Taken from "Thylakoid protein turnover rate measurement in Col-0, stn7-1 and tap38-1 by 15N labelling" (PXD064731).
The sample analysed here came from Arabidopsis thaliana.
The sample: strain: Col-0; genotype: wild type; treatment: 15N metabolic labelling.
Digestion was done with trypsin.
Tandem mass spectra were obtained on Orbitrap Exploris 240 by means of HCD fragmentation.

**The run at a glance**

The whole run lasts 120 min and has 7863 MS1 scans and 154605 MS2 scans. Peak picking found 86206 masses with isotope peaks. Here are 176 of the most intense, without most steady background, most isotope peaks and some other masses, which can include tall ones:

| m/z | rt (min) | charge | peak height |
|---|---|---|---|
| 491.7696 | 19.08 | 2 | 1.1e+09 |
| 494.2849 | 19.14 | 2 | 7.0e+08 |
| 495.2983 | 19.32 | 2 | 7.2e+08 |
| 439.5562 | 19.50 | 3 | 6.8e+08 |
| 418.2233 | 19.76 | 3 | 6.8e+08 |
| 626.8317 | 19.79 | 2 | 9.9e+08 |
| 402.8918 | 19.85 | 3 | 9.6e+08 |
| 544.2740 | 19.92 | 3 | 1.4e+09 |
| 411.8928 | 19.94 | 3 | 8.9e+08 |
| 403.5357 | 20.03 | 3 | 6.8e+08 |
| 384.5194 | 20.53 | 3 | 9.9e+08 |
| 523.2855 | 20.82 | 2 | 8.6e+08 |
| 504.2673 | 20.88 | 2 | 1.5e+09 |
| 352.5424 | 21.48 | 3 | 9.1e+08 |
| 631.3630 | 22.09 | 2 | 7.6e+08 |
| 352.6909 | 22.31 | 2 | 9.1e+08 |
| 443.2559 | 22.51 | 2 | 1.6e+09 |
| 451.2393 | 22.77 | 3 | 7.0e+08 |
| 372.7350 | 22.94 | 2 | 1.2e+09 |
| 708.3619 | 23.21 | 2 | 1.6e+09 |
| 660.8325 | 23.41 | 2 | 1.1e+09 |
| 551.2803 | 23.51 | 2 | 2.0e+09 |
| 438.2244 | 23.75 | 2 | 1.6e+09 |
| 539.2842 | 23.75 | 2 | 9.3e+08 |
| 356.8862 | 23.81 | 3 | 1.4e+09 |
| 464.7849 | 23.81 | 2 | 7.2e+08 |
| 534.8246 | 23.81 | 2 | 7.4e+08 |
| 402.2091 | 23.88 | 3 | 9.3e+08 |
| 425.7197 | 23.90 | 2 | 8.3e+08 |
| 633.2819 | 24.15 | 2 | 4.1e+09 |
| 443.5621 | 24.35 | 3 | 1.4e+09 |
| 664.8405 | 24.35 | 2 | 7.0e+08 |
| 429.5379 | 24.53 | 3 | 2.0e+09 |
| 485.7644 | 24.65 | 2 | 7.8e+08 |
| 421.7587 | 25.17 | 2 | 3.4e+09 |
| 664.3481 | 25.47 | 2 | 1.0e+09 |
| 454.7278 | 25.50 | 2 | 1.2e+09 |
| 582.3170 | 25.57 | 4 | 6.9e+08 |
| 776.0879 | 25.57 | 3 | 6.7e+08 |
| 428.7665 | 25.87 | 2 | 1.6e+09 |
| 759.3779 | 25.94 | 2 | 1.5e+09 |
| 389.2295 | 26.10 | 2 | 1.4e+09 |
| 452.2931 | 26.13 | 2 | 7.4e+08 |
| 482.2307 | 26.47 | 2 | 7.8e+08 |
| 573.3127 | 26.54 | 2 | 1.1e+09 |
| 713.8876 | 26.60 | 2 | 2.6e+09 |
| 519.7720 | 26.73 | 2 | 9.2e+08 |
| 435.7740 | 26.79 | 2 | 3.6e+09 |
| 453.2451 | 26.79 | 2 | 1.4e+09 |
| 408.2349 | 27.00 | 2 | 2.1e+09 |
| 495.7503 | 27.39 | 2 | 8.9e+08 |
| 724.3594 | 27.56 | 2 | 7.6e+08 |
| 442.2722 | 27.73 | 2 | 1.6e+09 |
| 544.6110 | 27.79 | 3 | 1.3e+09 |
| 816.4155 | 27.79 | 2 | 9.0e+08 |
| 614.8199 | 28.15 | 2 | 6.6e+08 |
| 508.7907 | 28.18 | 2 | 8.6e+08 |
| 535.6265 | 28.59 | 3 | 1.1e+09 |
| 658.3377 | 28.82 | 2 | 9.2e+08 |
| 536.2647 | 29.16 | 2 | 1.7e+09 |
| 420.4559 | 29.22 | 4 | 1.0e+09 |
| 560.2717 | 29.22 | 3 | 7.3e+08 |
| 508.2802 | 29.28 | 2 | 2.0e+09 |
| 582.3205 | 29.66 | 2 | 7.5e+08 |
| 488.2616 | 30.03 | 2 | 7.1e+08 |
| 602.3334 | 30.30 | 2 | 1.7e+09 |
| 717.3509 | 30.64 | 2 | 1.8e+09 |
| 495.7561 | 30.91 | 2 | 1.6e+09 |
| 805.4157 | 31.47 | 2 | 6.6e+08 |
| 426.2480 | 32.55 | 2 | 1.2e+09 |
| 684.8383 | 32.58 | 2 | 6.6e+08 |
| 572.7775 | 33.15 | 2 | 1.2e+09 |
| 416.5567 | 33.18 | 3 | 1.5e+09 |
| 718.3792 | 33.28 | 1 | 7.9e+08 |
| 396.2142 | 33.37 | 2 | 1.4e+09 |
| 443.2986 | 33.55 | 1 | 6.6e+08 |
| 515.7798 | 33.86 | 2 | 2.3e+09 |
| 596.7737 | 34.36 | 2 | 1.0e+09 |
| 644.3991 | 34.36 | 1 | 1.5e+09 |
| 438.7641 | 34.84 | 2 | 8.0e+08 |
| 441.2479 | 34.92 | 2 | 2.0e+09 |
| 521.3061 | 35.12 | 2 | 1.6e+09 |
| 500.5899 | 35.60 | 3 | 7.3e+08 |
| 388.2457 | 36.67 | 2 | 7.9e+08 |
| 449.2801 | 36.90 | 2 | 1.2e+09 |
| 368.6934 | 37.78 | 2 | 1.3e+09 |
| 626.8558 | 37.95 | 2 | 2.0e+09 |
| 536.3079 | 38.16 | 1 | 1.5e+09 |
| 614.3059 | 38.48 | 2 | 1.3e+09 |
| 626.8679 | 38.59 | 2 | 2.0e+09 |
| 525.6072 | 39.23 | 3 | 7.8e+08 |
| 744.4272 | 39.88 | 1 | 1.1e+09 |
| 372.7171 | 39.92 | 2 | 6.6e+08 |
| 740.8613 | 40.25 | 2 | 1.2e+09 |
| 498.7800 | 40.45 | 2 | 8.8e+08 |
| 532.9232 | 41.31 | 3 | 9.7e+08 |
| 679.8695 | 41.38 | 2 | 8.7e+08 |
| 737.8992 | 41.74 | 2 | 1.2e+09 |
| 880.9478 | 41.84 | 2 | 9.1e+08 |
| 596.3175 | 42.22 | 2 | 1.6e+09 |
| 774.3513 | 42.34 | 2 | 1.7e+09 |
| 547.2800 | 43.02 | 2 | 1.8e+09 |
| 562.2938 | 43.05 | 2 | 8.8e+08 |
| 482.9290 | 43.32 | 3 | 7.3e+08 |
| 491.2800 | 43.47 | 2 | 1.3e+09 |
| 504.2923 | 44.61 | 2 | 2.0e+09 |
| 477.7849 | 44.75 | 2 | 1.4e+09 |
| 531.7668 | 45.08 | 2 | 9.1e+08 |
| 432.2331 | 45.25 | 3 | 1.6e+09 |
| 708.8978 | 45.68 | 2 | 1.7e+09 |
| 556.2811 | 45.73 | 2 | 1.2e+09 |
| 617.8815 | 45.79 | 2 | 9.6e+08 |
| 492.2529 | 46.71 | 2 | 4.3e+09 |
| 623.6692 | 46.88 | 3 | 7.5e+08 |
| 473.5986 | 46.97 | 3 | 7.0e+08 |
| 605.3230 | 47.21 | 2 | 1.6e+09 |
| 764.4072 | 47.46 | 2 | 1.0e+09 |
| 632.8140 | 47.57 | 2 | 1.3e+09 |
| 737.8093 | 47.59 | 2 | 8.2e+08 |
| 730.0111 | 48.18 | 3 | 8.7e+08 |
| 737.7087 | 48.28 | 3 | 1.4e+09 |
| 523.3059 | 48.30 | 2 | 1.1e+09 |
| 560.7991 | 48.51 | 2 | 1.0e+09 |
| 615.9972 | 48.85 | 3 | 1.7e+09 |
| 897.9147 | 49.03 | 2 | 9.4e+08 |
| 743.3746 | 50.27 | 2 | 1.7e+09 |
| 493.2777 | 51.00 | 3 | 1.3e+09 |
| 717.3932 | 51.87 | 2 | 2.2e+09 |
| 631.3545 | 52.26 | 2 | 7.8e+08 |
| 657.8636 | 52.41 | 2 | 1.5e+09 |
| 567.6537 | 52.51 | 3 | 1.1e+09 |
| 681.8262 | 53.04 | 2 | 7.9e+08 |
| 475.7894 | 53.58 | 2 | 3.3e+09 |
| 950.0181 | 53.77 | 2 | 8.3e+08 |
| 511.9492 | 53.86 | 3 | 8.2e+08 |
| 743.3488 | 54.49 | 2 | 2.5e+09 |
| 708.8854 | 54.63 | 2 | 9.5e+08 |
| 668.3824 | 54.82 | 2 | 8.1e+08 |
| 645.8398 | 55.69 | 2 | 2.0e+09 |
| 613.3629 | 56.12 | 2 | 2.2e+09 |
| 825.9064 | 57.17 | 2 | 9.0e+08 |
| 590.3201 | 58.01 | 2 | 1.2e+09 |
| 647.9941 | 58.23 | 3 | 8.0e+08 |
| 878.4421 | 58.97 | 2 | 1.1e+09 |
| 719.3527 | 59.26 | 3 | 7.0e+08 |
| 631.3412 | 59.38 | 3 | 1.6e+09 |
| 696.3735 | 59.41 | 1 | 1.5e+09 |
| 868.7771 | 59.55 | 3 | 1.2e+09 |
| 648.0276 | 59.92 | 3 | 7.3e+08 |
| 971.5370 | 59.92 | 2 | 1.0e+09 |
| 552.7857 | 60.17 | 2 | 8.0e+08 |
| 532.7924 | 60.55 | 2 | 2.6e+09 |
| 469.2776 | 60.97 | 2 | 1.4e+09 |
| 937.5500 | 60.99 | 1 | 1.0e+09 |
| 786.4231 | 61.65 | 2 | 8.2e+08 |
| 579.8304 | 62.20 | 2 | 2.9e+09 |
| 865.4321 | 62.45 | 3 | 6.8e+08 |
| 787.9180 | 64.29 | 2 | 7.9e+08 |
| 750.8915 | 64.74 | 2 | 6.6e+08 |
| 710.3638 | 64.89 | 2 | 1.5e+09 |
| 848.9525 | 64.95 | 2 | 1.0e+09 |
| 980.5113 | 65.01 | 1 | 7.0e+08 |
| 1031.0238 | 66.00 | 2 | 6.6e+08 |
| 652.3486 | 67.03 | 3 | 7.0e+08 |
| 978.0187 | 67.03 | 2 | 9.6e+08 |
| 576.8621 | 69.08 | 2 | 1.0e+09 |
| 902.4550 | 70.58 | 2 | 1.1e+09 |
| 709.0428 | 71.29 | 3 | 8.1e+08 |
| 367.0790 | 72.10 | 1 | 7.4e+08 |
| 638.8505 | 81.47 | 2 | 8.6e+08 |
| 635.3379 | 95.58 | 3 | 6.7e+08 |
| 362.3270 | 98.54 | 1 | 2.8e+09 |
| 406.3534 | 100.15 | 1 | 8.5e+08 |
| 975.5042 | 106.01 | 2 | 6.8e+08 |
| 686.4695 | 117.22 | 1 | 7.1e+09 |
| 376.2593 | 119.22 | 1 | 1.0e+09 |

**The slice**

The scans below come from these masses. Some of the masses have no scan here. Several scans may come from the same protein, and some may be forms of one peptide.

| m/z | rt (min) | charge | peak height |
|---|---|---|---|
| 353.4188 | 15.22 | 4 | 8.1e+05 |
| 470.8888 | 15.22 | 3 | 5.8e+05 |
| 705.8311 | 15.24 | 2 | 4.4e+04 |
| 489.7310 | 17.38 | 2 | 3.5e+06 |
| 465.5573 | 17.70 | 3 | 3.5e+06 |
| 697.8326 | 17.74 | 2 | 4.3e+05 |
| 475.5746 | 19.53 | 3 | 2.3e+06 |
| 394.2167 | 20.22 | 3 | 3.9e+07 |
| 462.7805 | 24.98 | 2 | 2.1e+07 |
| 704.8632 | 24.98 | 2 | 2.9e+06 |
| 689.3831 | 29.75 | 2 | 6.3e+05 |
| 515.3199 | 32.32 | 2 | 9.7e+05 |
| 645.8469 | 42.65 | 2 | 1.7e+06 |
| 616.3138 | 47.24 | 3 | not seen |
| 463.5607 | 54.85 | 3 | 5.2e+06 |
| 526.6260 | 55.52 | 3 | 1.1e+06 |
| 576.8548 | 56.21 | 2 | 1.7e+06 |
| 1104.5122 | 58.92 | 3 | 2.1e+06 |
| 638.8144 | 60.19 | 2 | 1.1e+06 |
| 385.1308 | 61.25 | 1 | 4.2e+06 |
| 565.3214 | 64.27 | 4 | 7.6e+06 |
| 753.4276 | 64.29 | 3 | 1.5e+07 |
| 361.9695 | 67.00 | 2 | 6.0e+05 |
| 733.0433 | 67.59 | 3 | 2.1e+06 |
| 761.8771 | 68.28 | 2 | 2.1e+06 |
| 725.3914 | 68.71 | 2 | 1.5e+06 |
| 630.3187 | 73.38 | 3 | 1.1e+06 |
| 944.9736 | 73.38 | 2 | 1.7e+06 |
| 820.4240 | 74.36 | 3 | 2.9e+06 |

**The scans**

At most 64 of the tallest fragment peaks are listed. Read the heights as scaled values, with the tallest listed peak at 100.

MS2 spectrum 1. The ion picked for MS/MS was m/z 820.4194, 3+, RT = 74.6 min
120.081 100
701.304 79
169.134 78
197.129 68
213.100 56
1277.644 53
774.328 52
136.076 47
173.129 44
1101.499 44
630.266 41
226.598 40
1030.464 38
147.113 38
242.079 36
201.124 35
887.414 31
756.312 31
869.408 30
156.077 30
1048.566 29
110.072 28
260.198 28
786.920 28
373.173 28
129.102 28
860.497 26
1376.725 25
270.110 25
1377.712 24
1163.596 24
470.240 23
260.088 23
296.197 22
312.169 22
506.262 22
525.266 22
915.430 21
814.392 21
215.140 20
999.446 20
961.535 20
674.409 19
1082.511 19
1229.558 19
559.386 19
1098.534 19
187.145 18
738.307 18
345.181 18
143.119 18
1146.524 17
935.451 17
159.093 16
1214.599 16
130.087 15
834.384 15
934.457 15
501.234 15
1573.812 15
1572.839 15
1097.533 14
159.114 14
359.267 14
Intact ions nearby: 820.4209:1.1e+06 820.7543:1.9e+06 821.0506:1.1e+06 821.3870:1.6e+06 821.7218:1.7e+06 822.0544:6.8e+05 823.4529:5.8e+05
What each peak is: 129.102: y1-H2O, 130.087: y1-NH3, 147.113: y1, 159.093: immonium W, 260.198: y2, 296.197: internal-PVV, 359.267: y3, 525.266: internal-PVVND, 559.386: y5, 674.409: y6, 756.312: b8-H2O, 774.328: b8, 786.920: y14^2, 860.497: y7, 869.408: b9-H2O, 887.414: b9, 961.535: y8, 1048.566: y9, 1163.596: y10, 1277.644: y11, 1376.725: y12, 1572.839: y14
Call: EAQDTATGIPVVNDSTWDSLVLK
Match probability: 99%

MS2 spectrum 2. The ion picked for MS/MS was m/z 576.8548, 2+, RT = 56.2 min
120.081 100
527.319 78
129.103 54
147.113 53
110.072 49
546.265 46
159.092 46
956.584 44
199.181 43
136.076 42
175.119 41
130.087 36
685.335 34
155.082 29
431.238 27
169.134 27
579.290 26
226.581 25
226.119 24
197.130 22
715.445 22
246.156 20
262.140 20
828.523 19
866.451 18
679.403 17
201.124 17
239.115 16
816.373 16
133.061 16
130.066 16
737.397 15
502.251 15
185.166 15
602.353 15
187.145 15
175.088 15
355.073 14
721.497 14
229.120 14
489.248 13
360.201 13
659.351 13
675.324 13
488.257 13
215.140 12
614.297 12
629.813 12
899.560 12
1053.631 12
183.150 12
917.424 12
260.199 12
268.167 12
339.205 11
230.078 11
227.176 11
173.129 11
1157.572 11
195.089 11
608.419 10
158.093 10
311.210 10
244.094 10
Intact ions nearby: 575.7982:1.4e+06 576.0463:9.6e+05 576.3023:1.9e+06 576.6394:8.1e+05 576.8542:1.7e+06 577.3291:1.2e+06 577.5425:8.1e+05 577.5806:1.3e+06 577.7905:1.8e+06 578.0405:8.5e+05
What each peak is: 129.103: y1-H2O, 130.087: y1-NH3, 147.113: y1, 169.134: a2, 197.130: b2, 226.119: internal-PGA, 262.140: y2, 339.205: internal-PGAI, 527.319: y10^2, 602.353: y5, 715.445: y6, 828.523: y7, 899.560: y8, 956.584: y9, 1053.631: y10
Call: VPGAILNLIDK
Match probability: 99%

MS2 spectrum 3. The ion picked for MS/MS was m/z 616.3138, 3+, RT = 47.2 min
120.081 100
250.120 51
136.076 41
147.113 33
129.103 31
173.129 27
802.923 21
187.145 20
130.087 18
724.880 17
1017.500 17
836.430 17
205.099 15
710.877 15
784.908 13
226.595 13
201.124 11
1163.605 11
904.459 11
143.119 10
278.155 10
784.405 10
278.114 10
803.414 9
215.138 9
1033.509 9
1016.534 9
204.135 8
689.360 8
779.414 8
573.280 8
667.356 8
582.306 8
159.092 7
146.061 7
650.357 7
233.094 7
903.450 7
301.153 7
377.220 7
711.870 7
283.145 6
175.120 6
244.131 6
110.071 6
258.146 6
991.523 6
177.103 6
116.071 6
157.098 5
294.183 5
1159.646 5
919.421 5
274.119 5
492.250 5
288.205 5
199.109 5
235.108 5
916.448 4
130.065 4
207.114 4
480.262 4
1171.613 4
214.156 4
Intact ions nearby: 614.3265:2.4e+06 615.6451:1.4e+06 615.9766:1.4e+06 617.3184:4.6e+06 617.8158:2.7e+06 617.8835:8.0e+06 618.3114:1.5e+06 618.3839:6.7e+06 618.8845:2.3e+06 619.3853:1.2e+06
What each peak is: 120.081: immonium F, 129.103: y1-H2O, 130.087: y1-NH3, 136.076: immonium Y, 147.113: y1, 199.109: internal-PT, 204.135: y2, 207.114: internal-FS-CO, 235.108: internal-FS, 250.120: a2, 258.146: internal-SGL, 278.114: b2, 582.306: y10^2, 667.356: y12^2, 710.877: y13^2, 784.405: y14^2, 784.908: y14^2 isotope, 903.450: y8, 904.459: y8 isotope, 1016.534: y9, 1163.605: y10
Call: NYFSGLFLC[Carbamidomethyl]RPTGQGK selected as M+2
Match probability: 99%

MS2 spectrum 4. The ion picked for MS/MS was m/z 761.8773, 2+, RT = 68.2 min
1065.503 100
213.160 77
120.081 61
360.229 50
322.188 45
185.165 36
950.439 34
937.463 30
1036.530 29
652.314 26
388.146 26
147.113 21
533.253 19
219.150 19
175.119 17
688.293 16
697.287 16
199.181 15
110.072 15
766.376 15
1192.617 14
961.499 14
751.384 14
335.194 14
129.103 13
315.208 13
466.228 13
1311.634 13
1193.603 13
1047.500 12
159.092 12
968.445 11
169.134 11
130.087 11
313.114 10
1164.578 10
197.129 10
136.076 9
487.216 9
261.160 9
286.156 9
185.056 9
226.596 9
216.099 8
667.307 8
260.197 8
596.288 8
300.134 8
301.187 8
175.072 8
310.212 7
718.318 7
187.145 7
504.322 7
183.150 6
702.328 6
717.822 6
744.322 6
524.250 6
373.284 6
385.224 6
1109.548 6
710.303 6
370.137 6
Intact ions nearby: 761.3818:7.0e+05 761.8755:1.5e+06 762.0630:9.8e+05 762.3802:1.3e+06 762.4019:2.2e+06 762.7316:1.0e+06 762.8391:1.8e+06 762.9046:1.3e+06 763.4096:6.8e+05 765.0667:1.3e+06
What each peak is: 129.103: y1-H2O, 130.087: y1-NH3, 147.113: y1, 159.092: immonium W, 175.072: a2, 185.056: b2-H2O, 313.114: b3-H2O, 335.194: y3, 370.137: b4-H2O, 385.224: internal-VVW, 388.146: b4, 487.216: b5, 652.314: y5, 751.384: y6, 937.463: y7, 1036.530: y8, 1192.617: y10
Call: DSQGVVWVWMSTK
Match probability: 99%

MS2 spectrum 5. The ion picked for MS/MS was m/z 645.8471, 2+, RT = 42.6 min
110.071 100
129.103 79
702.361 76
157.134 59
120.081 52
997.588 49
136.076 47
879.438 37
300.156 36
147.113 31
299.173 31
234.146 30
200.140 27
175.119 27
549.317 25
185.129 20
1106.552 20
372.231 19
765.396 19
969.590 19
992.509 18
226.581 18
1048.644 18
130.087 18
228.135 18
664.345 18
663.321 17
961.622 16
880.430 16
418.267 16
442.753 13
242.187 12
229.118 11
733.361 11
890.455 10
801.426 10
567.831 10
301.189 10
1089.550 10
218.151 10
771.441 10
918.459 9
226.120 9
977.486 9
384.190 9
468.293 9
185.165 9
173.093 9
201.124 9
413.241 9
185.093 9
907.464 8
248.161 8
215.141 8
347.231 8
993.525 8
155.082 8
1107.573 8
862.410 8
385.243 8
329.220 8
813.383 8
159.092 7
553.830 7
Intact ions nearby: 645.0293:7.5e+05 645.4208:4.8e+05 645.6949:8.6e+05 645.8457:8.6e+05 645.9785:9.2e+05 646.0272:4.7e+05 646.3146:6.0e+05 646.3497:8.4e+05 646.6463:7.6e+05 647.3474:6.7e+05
What each peak is: 120.081: immonium F, 157.134: a2, 175.119: y1, 185.129: b2, 299.173: b3, 549.317: y4, 664.345: y5, 765.396: y6, 862.410: y7-NH3, 879.438: y7, 992.509: y8, 1089.550: y9-NH3, 1106.552: y9
Call: AINLNTN[Deamidated]NFIR
Match probability: 98%

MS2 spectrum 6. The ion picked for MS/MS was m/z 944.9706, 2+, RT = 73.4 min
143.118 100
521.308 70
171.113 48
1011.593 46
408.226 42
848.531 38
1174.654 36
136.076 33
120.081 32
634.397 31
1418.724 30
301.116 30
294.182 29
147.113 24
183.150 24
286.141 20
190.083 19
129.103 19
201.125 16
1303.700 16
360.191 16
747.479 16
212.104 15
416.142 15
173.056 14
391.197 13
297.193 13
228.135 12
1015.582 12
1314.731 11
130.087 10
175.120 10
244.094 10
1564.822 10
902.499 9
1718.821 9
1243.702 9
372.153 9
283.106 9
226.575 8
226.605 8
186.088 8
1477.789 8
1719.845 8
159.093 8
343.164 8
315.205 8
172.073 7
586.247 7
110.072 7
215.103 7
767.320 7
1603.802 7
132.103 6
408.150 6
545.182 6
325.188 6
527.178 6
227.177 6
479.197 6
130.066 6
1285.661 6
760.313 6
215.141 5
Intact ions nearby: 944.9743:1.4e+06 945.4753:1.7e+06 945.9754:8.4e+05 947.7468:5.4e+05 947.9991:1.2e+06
What each peak is: 120.081: immonium F, 129.103: y1-H2O, 130.087: y1-NH3, 136.076: immonium Y, 143.118: a2, 147.113: y1, 171.113: b2, 173.056: internal-DG, 186.088: internal-GQ, 215.103: internal-VD, 215.141: internal-TL, 227.177: internal-LI, 228.135: internal-LN, 244.094: internal-QD, 286.141: b3, 294.182: y2, 301.116: internal-DGQ, 343.164: b4, 391.197: y3-NH3, 408.226: y3, 416.142: internal-DGQD, 521.308: y4, 586.247: b6, 634.397: y5, 747.479: y6, 848.531: y7, 1011.593: y8, 1174.654: y9, 1303.700: y10, 1418.724: y11, 1603.802: y13, 1718.821: y14
Call: AVDGQDEYYTLILNFK
Match probability: 99%

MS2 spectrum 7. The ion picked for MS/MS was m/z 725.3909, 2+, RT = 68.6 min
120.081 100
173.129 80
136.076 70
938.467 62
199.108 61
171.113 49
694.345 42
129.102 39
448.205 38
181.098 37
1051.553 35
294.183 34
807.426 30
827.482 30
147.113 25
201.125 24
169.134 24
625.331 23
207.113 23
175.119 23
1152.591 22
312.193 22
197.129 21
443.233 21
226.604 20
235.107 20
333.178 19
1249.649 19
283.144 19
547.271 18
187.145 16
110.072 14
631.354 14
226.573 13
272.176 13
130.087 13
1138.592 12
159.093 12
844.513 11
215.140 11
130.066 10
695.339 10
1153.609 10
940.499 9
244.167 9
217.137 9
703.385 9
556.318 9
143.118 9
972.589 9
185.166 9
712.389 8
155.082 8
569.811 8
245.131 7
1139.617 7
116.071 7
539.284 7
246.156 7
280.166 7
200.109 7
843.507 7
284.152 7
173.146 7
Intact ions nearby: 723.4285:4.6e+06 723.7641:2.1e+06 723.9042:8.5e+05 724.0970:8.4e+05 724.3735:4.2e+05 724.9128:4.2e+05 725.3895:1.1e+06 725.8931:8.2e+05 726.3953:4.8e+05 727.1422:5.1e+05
What each peak is: 120.081: immonium F, 129.102: y1-H2O, 130.087: y1-NH3, 147.113: y1, 171.113: internal-PT-CO, 173.129: a2, 181.098: internal-PT-H2O, 187.145: internal-TI-CO, 197.129: internal-TI-H2O, 199.108: internal-PT, 200.109: internal-PT isotope, 201.125: b2, 215.140: internal-TI, 217.137: internal-IM-CO, 245.131: internal-IM, 280.166: b3-H2O, 294.183: internal-IPT-H2O, 312.193: internal-IPT, 333.178: y3, 443.233: internal-PTIM, 448.205: y4, 547.271: y5, 556.318: internal-PTIMI, 625.331: y11^2, 694.345: y6, 703.385: internal-PTIMIF, 807.426: y7, 938.467: y8, 1051.553: y9, 1152.591: y10, 1249.649: y11
Call: SIPTIMIFVN[Deamidated]GEK
Match probability: 99%

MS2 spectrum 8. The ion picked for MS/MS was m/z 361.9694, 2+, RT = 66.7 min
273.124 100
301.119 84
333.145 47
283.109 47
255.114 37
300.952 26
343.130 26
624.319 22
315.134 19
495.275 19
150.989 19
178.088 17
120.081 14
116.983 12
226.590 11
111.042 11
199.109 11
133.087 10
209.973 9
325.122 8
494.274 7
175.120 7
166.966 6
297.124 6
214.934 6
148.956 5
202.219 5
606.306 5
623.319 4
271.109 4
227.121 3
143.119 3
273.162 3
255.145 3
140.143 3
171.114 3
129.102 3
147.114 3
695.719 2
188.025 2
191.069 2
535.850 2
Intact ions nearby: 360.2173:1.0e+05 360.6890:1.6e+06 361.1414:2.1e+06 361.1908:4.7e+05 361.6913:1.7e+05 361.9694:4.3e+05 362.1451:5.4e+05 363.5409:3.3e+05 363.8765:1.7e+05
What each peak is: no ion series assigned
Call: no confident match

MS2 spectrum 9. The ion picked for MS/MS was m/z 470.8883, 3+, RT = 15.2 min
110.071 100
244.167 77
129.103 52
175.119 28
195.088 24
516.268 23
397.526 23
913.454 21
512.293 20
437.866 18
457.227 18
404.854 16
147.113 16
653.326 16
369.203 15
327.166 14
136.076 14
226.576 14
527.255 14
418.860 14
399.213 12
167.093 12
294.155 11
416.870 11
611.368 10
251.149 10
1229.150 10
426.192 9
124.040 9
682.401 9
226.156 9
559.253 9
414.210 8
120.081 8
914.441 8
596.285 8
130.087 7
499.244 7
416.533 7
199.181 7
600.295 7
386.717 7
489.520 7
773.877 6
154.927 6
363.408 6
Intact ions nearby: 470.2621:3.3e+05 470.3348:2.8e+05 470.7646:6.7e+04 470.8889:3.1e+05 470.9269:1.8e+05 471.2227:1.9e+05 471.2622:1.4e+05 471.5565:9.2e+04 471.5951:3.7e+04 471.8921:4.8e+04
What each peak is: 110.071: immonium H, 120.081: immonium F, 129.103: a2, 136.076: immonium Y, 167.093: internal-GH-CO, 175.119: y1, 195.088: internal-GH, 294.155: b3, 327.166: y5^2, 369.203: y3, 418.860: y10^3, 437.866: y11^3, 457.227: y7^2, 499.244: y4-NH3, 516.268: y4, 527.255: y9-CH4SO^2, 559.253: y9^2, 653.326: y5, 913.454: y7
Call: VGHGM[Oxidation]PYHFGHR
Match probability: 99%

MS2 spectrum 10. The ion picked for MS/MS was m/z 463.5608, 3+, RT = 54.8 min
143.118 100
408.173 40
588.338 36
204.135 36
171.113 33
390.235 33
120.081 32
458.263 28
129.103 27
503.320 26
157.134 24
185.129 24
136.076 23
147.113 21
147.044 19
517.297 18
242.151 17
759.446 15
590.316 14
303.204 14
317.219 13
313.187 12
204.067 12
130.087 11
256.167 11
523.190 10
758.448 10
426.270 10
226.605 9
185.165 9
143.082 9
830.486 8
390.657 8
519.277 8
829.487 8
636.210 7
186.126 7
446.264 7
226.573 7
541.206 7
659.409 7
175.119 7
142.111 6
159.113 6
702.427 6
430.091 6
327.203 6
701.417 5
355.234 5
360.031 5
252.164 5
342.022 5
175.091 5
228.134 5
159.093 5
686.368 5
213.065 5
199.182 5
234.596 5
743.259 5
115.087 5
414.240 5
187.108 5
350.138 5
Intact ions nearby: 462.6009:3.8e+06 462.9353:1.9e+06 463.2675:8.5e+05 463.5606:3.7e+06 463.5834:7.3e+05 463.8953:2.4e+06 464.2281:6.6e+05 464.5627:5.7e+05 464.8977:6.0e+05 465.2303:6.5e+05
What each peak is: 129.103: y1-H2O, 130.087: y1-NH3, 136.076: immonium Y, 147.113: y1, 187.108: y4-NH3^2, 252.164: y5^2, 390.235: y4, 503.320: y5
Call: ADADYYSVLGVSK selected as M+1
Match probability: 55%
Also possible: something else - 45%

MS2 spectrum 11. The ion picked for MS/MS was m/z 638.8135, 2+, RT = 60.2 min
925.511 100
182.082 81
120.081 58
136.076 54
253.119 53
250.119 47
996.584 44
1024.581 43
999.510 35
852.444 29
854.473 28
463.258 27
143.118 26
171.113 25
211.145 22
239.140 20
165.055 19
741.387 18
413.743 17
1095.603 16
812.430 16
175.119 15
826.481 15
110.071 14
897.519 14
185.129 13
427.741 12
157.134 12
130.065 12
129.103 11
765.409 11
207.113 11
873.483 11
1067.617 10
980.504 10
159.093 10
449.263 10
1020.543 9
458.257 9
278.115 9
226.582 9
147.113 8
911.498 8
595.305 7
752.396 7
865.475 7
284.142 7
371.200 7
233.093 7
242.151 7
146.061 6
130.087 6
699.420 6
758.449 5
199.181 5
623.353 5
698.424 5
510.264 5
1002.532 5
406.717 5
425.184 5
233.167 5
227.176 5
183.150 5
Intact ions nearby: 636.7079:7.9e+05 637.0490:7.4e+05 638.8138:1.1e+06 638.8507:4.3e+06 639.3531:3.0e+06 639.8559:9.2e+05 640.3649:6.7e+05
What each peak is: 120.081: immonium F, 136.076: immonium Y, 175.119: y1, 250.119: a2, 278.115: b2, 425.184: b3, 595.305: y4, 765.409: y6, 852.444: y7, 999.510: y8
Call: NYFSGLFLC[Carbamidomethyl]R
Match probability: 75%
Also possible: something else - 25%

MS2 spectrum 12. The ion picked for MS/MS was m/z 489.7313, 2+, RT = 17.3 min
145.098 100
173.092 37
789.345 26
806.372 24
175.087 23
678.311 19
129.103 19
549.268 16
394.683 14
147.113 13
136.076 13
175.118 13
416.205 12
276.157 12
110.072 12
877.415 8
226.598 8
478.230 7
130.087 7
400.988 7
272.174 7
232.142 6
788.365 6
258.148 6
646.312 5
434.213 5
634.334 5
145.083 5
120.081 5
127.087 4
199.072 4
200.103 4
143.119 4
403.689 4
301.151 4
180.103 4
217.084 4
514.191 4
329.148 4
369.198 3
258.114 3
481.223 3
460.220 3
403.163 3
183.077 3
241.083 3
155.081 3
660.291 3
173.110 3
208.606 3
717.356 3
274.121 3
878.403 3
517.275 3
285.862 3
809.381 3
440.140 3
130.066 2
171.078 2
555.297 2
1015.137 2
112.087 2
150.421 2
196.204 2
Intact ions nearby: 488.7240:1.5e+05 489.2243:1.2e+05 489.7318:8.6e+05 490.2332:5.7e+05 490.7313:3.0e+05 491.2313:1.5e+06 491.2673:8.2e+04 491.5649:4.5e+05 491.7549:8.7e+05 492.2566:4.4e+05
What each peak is: no ion series assigned
Call: no peptide assigned

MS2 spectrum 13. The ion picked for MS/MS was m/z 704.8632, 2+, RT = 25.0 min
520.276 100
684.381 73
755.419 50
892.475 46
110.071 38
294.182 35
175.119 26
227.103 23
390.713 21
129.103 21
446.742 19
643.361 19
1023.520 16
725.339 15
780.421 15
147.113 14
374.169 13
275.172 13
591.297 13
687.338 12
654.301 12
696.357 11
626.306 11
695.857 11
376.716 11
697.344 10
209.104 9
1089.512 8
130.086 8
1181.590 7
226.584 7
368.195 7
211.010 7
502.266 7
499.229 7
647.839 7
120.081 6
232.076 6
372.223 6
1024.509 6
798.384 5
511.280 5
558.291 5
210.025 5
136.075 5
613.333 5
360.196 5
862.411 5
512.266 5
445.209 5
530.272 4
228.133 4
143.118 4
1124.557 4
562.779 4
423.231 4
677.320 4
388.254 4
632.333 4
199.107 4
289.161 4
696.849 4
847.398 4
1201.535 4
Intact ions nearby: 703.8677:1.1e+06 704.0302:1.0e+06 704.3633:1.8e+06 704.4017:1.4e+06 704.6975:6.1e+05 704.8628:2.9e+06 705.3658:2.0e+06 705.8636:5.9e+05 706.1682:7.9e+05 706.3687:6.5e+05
What each peak is: 110.071: immonium H, 175.119: y1, 209.104: internal-HA, 228.133: b3, 289.161: y2, 360.196: y3, 368.195: b5-H2O, 446.742: y8^2, 499.229: b6-H2O, 512.266: y9^2, 562.779: y10^2, 591.297: y11^2, 626.306: a7, 647.839: y12^2, 654.301: b7, 684.381: y6, 695.857: p-H2O^2, 696.357: p-NH3^2, 697.344: a8, 725.339: b8, 755.419: y7, 892.475: y8, 1023.520: y9, 1124.557: y10, 1181.590: y11
Call: GGIGTMHAPNLANR
Match probability: 99%

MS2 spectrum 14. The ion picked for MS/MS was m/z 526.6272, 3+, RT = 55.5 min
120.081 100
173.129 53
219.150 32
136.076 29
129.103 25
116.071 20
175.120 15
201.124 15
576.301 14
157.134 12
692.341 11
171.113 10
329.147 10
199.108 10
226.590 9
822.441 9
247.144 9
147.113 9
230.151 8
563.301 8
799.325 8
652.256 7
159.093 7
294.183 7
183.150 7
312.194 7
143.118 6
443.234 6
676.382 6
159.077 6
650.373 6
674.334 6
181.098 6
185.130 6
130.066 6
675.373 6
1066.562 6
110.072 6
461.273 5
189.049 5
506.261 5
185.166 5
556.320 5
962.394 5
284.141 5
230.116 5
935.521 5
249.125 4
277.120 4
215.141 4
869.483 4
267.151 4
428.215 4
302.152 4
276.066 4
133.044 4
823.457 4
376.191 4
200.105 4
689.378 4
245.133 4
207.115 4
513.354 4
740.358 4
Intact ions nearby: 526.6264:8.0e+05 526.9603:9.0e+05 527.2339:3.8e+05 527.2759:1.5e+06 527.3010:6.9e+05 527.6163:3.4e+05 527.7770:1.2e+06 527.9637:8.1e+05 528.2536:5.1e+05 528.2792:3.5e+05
Compared with scan 7, the neutral mass is about 128.09 Da heavier. Shared peaks include that scan's b2 and y1. Moved by the same mass: that scan's y3 to 461.273 (y4 here), y4 to 576.301 (y5 here), y5 to 675.373 (y6 here), y6 to 822.441 (y7 here), y7 to 935.521 (y8 here).
What each peak is: 120.081: immonium F, 129.103: y1-H2O, 147.113: y1, 173.129: a2, 201.124: b2, 294.183: internal-IPT-H2O, 312.194: internal-IPT, 443.234: internal-PTIM, 461.273: y4, 556.320: internal-PTIMI, 576.301: y5, 675.373: y6, 689.378: y12^2, 822.441: y7, 935.521: y8, 1066.562: y9
Call: SIPTIMIFVN[Deamidated]GEKK
Match probability: 98%

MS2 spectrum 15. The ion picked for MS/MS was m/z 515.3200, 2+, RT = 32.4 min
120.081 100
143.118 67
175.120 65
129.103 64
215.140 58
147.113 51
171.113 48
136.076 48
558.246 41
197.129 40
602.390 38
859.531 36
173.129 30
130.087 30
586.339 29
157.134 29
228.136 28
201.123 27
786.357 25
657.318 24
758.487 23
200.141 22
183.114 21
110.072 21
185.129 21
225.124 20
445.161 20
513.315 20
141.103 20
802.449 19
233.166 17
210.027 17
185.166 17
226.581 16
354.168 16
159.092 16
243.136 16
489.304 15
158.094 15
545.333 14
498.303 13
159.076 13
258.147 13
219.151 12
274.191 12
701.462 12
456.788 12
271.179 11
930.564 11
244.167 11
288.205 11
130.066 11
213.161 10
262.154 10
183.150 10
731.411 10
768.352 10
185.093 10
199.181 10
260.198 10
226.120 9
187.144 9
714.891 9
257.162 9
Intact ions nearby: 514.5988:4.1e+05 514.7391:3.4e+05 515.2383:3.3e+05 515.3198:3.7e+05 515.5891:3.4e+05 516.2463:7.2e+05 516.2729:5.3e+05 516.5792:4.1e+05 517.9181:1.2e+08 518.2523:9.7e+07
What each peak is: 129.103: y1-H2O, 130.087: y1-NH3, 143.118: a2, 147.113: y1, 171.113: b2, 244.167: a3, 258.147: internal-TGV, 489.304: y5, 602.390: y6, 701.462: y7, 758.487: y8, 859.531: y9, 930.564: y10
Call: VATGVLSGVVK
Match probability: 99%

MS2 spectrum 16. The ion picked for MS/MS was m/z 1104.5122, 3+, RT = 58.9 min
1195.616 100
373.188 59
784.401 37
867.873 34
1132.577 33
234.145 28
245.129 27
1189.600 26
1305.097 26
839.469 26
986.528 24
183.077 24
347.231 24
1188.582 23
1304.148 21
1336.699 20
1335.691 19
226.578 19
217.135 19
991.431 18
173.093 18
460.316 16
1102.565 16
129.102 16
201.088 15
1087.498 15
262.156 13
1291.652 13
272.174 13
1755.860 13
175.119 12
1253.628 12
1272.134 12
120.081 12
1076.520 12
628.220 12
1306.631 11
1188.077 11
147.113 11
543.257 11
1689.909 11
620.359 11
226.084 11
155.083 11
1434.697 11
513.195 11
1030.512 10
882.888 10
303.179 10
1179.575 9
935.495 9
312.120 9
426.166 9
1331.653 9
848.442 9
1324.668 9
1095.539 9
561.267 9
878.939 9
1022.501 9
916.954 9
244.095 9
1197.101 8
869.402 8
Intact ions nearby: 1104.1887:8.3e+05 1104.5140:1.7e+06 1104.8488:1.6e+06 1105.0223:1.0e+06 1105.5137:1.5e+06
What each peak is: 120.081: immonium F, 129.102: y1-H2O, 147.113: y1, 173.093: a2, 183.077: b2-H2O, 201.088: b2, 234.145: y2, 312.120: b3-H2O, 347.231: y3, 426.166: b4-H2O, 460.316: y4, 513.195: b5-H2O, 628.220: b6-H2O, 916.954: y19^2, 1030.512: y21^2, 1095.539: y22-NH3^2, 1132.577: y23^2, 1188.077: y24-H2O^2, 1188.582: y24-NH3^2, 1197.101: y24^2, 1253.628: y25^2, 1335.691: y15, 1336.699: y15 isotope, 1434.697: y28^2
Call: EAENSDC[Carbamidomethyl]LQ[Deamidated]GFQVC[Carbamidomethyl]HSLGGGTGSGMGTLLISK
Match probability: 75%
Also possible: EAENSDC[Carbamidomethyl]LQGFQVC[Carbamidomethyl]HSLGGGTGSGMGTLLISK selected as M+1 - 10%; something else - 15%

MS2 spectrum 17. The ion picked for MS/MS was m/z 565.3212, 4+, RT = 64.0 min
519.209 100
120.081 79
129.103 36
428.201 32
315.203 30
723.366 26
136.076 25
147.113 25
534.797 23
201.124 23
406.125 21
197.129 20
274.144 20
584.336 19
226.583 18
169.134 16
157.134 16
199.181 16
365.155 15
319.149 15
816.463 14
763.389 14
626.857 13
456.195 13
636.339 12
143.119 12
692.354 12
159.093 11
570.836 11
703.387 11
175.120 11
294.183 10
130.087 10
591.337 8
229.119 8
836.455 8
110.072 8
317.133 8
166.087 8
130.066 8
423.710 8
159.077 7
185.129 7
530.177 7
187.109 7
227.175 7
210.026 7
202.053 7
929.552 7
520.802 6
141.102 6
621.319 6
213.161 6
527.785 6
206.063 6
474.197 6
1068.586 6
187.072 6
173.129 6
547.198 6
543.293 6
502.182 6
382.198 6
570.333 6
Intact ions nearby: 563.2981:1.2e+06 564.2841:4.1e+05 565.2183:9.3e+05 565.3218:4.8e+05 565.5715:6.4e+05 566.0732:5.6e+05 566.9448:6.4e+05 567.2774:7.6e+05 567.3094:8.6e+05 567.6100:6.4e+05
What each peak is: 110.072: immonium H, 129.103: y1-H2O, 130.087: y1-NH3, 136.076: immonium Y, 147.113: y1, 169.134: a2, 197.129: b2, 201.124: y2-NH3, 274.144: y5-H2O^2, 294.183: b3, 315.203: y3, 527.785: b11^2, 584.336: b12^2, 636.339: y6, 723.366: y7, 836.455: y8
Call: VPPVVEHAPAGLIAALSASYPAK
Match probability: 90%

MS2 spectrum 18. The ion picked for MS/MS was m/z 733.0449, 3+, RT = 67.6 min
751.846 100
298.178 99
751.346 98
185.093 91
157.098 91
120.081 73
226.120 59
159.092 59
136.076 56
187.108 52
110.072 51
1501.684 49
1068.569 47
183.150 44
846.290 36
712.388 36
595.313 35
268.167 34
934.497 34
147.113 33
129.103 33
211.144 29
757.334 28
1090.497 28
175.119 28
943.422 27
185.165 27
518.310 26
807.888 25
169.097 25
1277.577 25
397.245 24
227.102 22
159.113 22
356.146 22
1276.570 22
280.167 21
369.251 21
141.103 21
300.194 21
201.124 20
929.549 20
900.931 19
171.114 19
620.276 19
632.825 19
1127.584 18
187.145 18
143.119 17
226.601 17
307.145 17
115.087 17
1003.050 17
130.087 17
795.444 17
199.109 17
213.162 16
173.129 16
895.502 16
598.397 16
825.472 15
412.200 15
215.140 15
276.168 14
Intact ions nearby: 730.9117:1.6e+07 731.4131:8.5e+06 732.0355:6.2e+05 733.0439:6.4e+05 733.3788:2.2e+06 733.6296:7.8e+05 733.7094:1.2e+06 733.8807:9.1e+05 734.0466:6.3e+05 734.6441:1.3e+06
What each peak is: 110.072: immonium H, 120.081: immonium F, 129.103: y1-H2O, 130.087: y1-NH3, 147.113: y1, 157.098: a2, 159.092: immonium W, 159.113: internal-VS-CO, 169.097: internal-VS-H2O, 183.150: internal-PL-CO, 185.093: b2, 185.165: internal-LV-CO, 187.108: internal-VS, 211.144: internal-PL, 213.162: internal-LV, 226.120: internal-PQ, 280.167: b3-H2O, 298.178: b3, 300.194: internal-LVS, 307.145: y2, 369.251: a4, 397.245: b4, 412.200: internal-PQW, 620.276: y5, 751.346: y11^2, 751.846: y11^2 isotope, 757.334: y6, 807.888: y12^2, 900.931: y14^2, 943.422: y7, 1090.497: y8, 1276.570: y9, 1277.577: y9 isotope, 1501.684: y11
Call: SPLVSVLPQWFWHQNAC[Carbamidomethyl]K
Match probability: 99%

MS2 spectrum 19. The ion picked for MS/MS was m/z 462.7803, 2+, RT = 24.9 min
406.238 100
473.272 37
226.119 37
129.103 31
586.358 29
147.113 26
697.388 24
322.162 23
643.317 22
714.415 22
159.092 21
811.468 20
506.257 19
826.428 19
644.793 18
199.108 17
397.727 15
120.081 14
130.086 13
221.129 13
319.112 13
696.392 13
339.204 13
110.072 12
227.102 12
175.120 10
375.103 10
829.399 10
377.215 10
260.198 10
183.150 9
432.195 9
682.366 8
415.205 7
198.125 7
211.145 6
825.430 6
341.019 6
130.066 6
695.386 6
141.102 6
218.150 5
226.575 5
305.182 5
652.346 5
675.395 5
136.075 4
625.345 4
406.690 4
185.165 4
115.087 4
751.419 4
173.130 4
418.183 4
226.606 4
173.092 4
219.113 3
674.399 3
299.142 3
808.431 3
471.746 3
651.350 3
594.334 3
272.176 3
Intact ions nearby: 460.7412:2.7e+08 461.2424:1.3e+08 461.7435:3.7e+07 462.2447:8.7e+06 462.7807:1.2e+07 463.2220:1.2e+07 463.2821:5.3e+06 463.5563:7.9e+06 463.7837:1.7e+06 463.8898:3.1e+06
What each peak is: 129.103: y1-H2O, 130.086: y1-NH3, 147.113: y1, 183.150: a2, 198.125: internal-PQ-CO, 211.145: b2, 218.150: y2, 226.119: internal-PQ, 305.182: y3, 339.204: b3, 397.727: y8-NH3^2, 406.238: y8^2, 473.272: y5, 586.358: y6, 697.388: y7-NH3, 714.415: y7, 811.468: y8
Call: IPQLPASAK
Match probability: 99%

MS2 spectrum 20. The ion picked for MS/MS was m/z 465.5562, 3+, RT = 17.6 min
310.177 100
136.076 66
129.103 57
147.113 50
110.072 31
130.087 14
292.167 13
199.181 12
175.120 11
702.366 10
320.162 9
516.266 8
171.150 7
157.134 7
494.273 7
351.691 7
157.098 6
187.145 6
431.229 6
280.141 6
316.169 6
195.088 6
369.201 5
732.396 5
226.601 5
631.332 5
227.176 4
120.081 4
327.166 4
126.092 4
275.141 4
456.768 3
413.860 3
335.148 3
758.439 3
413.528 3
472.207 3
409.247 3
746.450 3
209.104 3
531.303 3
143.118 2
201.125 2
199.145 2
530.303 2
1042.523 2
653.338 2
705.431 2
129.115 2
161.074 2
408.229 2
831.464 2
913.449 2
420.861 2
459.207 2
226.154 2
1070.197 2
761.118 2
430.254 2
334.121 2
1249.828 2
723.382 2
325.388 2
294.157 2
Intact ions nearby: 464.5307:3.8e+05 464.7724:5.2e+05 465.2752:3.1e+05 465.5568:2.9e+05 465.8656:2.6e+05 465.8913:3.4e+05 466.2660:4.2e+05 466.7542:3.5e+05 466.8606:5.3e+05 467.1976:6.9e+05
Relative to scan 9, the neutral mass is about 16.00 Da lighter. The peaks in common include scan 9's b3, y1, y3, y4, y5, y5^2 and y7. Moved by the same mass, divided by the ion's charge: that scan's y10^3 to 413.528.
What each peak is: 110.072: immonium H, 120.081: immonium F, 129.103: a2, 129.115: immonium R, 136.076: immonium Y, 157.098: b2, 175.120: y1, 294.157: b3, 327.166: y5^2, 369.201: y3, 413.528: y10^3, 413.860: y10^3 isotope, 516.266: y4, 653.338: y5, 913.449: y7
Call: VGHGMPYHFGHR
Match probability: 98%

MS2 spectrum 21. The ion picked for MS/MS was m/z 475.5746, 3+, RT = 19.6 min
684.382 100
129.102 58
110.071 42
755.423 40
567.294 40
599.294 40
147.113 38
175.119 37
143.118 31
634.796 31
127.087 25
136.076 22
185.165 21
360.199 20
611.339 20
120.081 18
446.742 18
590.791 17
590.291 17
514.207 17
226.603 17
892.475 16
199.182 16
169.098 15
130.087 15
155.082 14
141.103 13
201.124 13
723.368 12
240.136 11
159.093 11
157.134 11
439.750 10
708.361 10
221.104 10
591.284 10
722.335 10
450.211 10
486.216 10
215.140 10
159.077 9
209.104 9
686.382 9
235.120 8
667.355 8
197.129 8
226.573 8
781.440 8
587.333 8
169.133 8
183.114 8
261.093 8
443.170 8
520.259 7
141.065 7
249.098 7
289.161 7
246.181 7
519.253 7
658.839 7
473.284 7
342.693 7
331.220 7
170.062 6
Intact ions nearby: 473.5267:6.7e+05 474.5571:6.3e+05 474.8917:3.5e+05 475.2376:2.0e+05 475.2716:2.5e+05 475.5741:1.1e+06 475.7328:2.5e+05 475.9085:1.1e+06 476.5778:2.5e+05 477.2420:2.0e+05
Relative to scan 13, the neutral mass is about 15.99 Da heavier. Recurring here: scan 13's y1, y2, y3, y6, y7, y8 and y8^2. Shifted by that mass, divided by the ion's charge: scan 13's y9^2 to 520.259, y11^2 to 599.294.
What each peak is: 110.071: immonium H, 175.119: y1, 289.161: y2, 342.693: y6^2, 360.199: y3, 443.170: internal-GTM[Oxidation]H, 446.742: y8^2, 473.284: y4, 520.259: y9^2, 567.294: y11-CH4SO^2, 587.333: y5, 590.291: y11-H2O^2, 590.791: y11-H2O^2 isotope, 599.294: y11^2, 667.355: y6-NH3, 684.382: y6, 755.423: y7, 892.475: y8
Call: GGIGTM[Oxidation]HAPNLANR
Match probability: 99%

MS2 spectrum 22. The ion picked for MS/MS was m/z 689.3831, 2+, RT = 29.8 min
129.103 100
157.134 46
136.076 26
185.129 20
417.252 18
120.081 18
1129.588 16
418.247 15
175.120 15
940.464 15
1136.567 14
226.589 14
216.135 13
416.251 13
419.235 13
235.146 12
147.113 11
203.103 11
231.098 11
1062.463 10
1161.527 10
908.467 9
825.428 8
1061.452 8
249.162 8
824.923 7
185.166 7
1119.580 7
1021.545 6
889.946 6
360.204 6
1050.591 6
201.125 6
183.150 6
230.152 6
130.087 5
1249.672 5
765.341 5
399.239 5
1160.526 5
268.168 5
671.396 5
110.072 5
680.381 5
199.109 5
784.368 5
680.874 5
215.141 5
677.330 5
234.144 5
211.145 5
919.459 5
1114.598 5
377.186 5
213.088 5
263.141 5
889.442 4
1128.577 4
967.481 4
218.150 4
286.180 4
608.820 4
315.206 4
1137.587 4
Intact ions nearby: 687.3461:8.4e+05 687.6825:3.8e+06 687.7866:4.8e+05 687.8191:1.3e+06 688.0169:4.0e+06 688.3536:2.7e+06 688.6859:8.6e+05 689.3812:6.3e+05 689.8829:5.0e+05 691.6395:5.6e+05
What each peak is: 120.081: immonium F, 175.120: y1, 680.381: y6, 680.874: p-NH3^2, 908.467: y8, 1021.545: y9, 1136.567: y10, 1249.672: y11
Call: KIDLNNTGFVTR
Match probability: 90%

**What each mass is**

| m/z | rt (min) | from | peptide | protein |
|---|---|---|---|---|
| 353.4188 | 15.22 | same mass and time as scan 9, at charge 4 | VGHGM[Oxidation]PYHFGHR | TIC55 |
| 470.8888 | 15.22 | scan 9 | VGHGM[Oxidation]PYHFGHR | TIC55 |
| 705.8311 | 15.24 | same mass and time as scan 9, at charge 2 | VGHGM[Oxidation]PYHFGHR | TIC55 |
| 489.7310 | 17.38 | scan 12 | unknown | - |
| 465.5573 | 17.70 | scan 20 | VGHGMPYHFGHR | TIC55 |
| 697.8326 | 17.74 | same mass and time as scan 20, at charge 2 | VGHGMPYHFGHR | TIC55 |
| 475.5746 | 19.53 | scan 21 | GGIGTM[Oxidation]HAPNLANR | TIC55 |
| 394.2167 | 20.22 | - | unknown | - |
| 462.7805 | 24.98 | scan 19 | IPQLPASAK | TIC55 |
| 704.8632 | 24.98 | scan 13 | GGIGTMHAPNLANR | TIC55 |
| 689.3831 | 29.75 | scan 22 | KIDLNNTGFVTR | B''BETA (or a close relative) |
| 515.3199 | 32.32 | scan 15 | VATGVLSGVVK | At3g51250 |
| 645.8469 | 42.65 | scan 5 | AINLNTN[Deamidated]NFIR | TIC55 |
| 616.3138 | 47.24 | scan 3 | NYFSGLFLC[Carbamidomethyl]RPTGQGK selected as M+2 | TIC55 |
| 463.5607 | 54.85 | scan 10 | ADADYYSVLGVSK selected as M+1 (uncertain) | DJA6, if the peptide is right |
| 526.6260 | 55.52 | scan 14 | SIPTIMIFVN[Deamidated]GEKK | At1g03680 |
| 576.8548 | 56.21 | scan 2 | VPGAILNLIDK | At3g51250 |
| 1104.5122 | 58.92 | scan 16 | EAENSDC[Carbamidomethyl]LQ[Deamidated]GFQVC[Carbamidomethyl]HSLGGGTGSGMGTLLISK (uncertain) | TUBB4 |
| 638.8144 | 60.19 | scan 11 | NYFSGLFLC[Carbamidomethyl]R (uncertain) | TIC55, if the peptide is right |
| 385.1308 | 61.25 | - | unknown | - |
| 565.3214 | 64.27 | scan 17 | VPPVVEHAPAGLIAALSASYPAK | TIC55 |
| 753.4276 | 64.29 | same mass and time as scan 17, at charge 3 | VPPVVEHAPAGLIAALSASYPAK | TIC55 |
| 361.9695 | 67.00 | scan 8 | unknown | - |
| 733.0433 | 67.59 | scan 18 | SPLVSVLPQWFWHQNAC[Carbamidomethyl]K | TIC55 |
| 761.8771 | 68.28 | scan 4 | DSQGVVWVWMSTK | TIC55 |
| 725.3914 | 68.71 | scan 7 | SIPTIMIFVN[Deamidated]GEK | At1g03680 |
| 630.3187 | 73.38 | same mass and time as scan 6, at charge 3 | AVDGQDEYYTLILNFK | DJA6 |
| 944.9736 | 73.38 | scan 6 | AVDGQDEYYTLILNFK | DJA6 |
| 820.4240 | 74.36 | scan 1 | EAQDTATGIPVVNDSTWDSLVLK | At1g03680 |

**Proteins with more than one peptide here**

- Scans 1, 7 and 14: 3 peptides of Thioredoxin M1, chloroplastic (At1g03680, O48737). These scans cover residues 68-90 and 146-159 of its 179 residues.
- Scans 2 and 15: 2 peptides of Senescence/dehydration-associated protein At3g51250 (At3g51250, Q9SD22). These scans cover residues 81-91 and 332-342 of its 463 residues.
- Scans 3, 4, 5, 9, 13, 17, 18, 19, 20 and 21: 8 peptides of Protein TIC 55, chloroplastic (TIC55, Q9SK50). These scans cover residues 164-172, 186-198, 313-328, 341-358, 405-416, 423-459 and 524-534 of its 539 residues. Scan 11 may belong here too.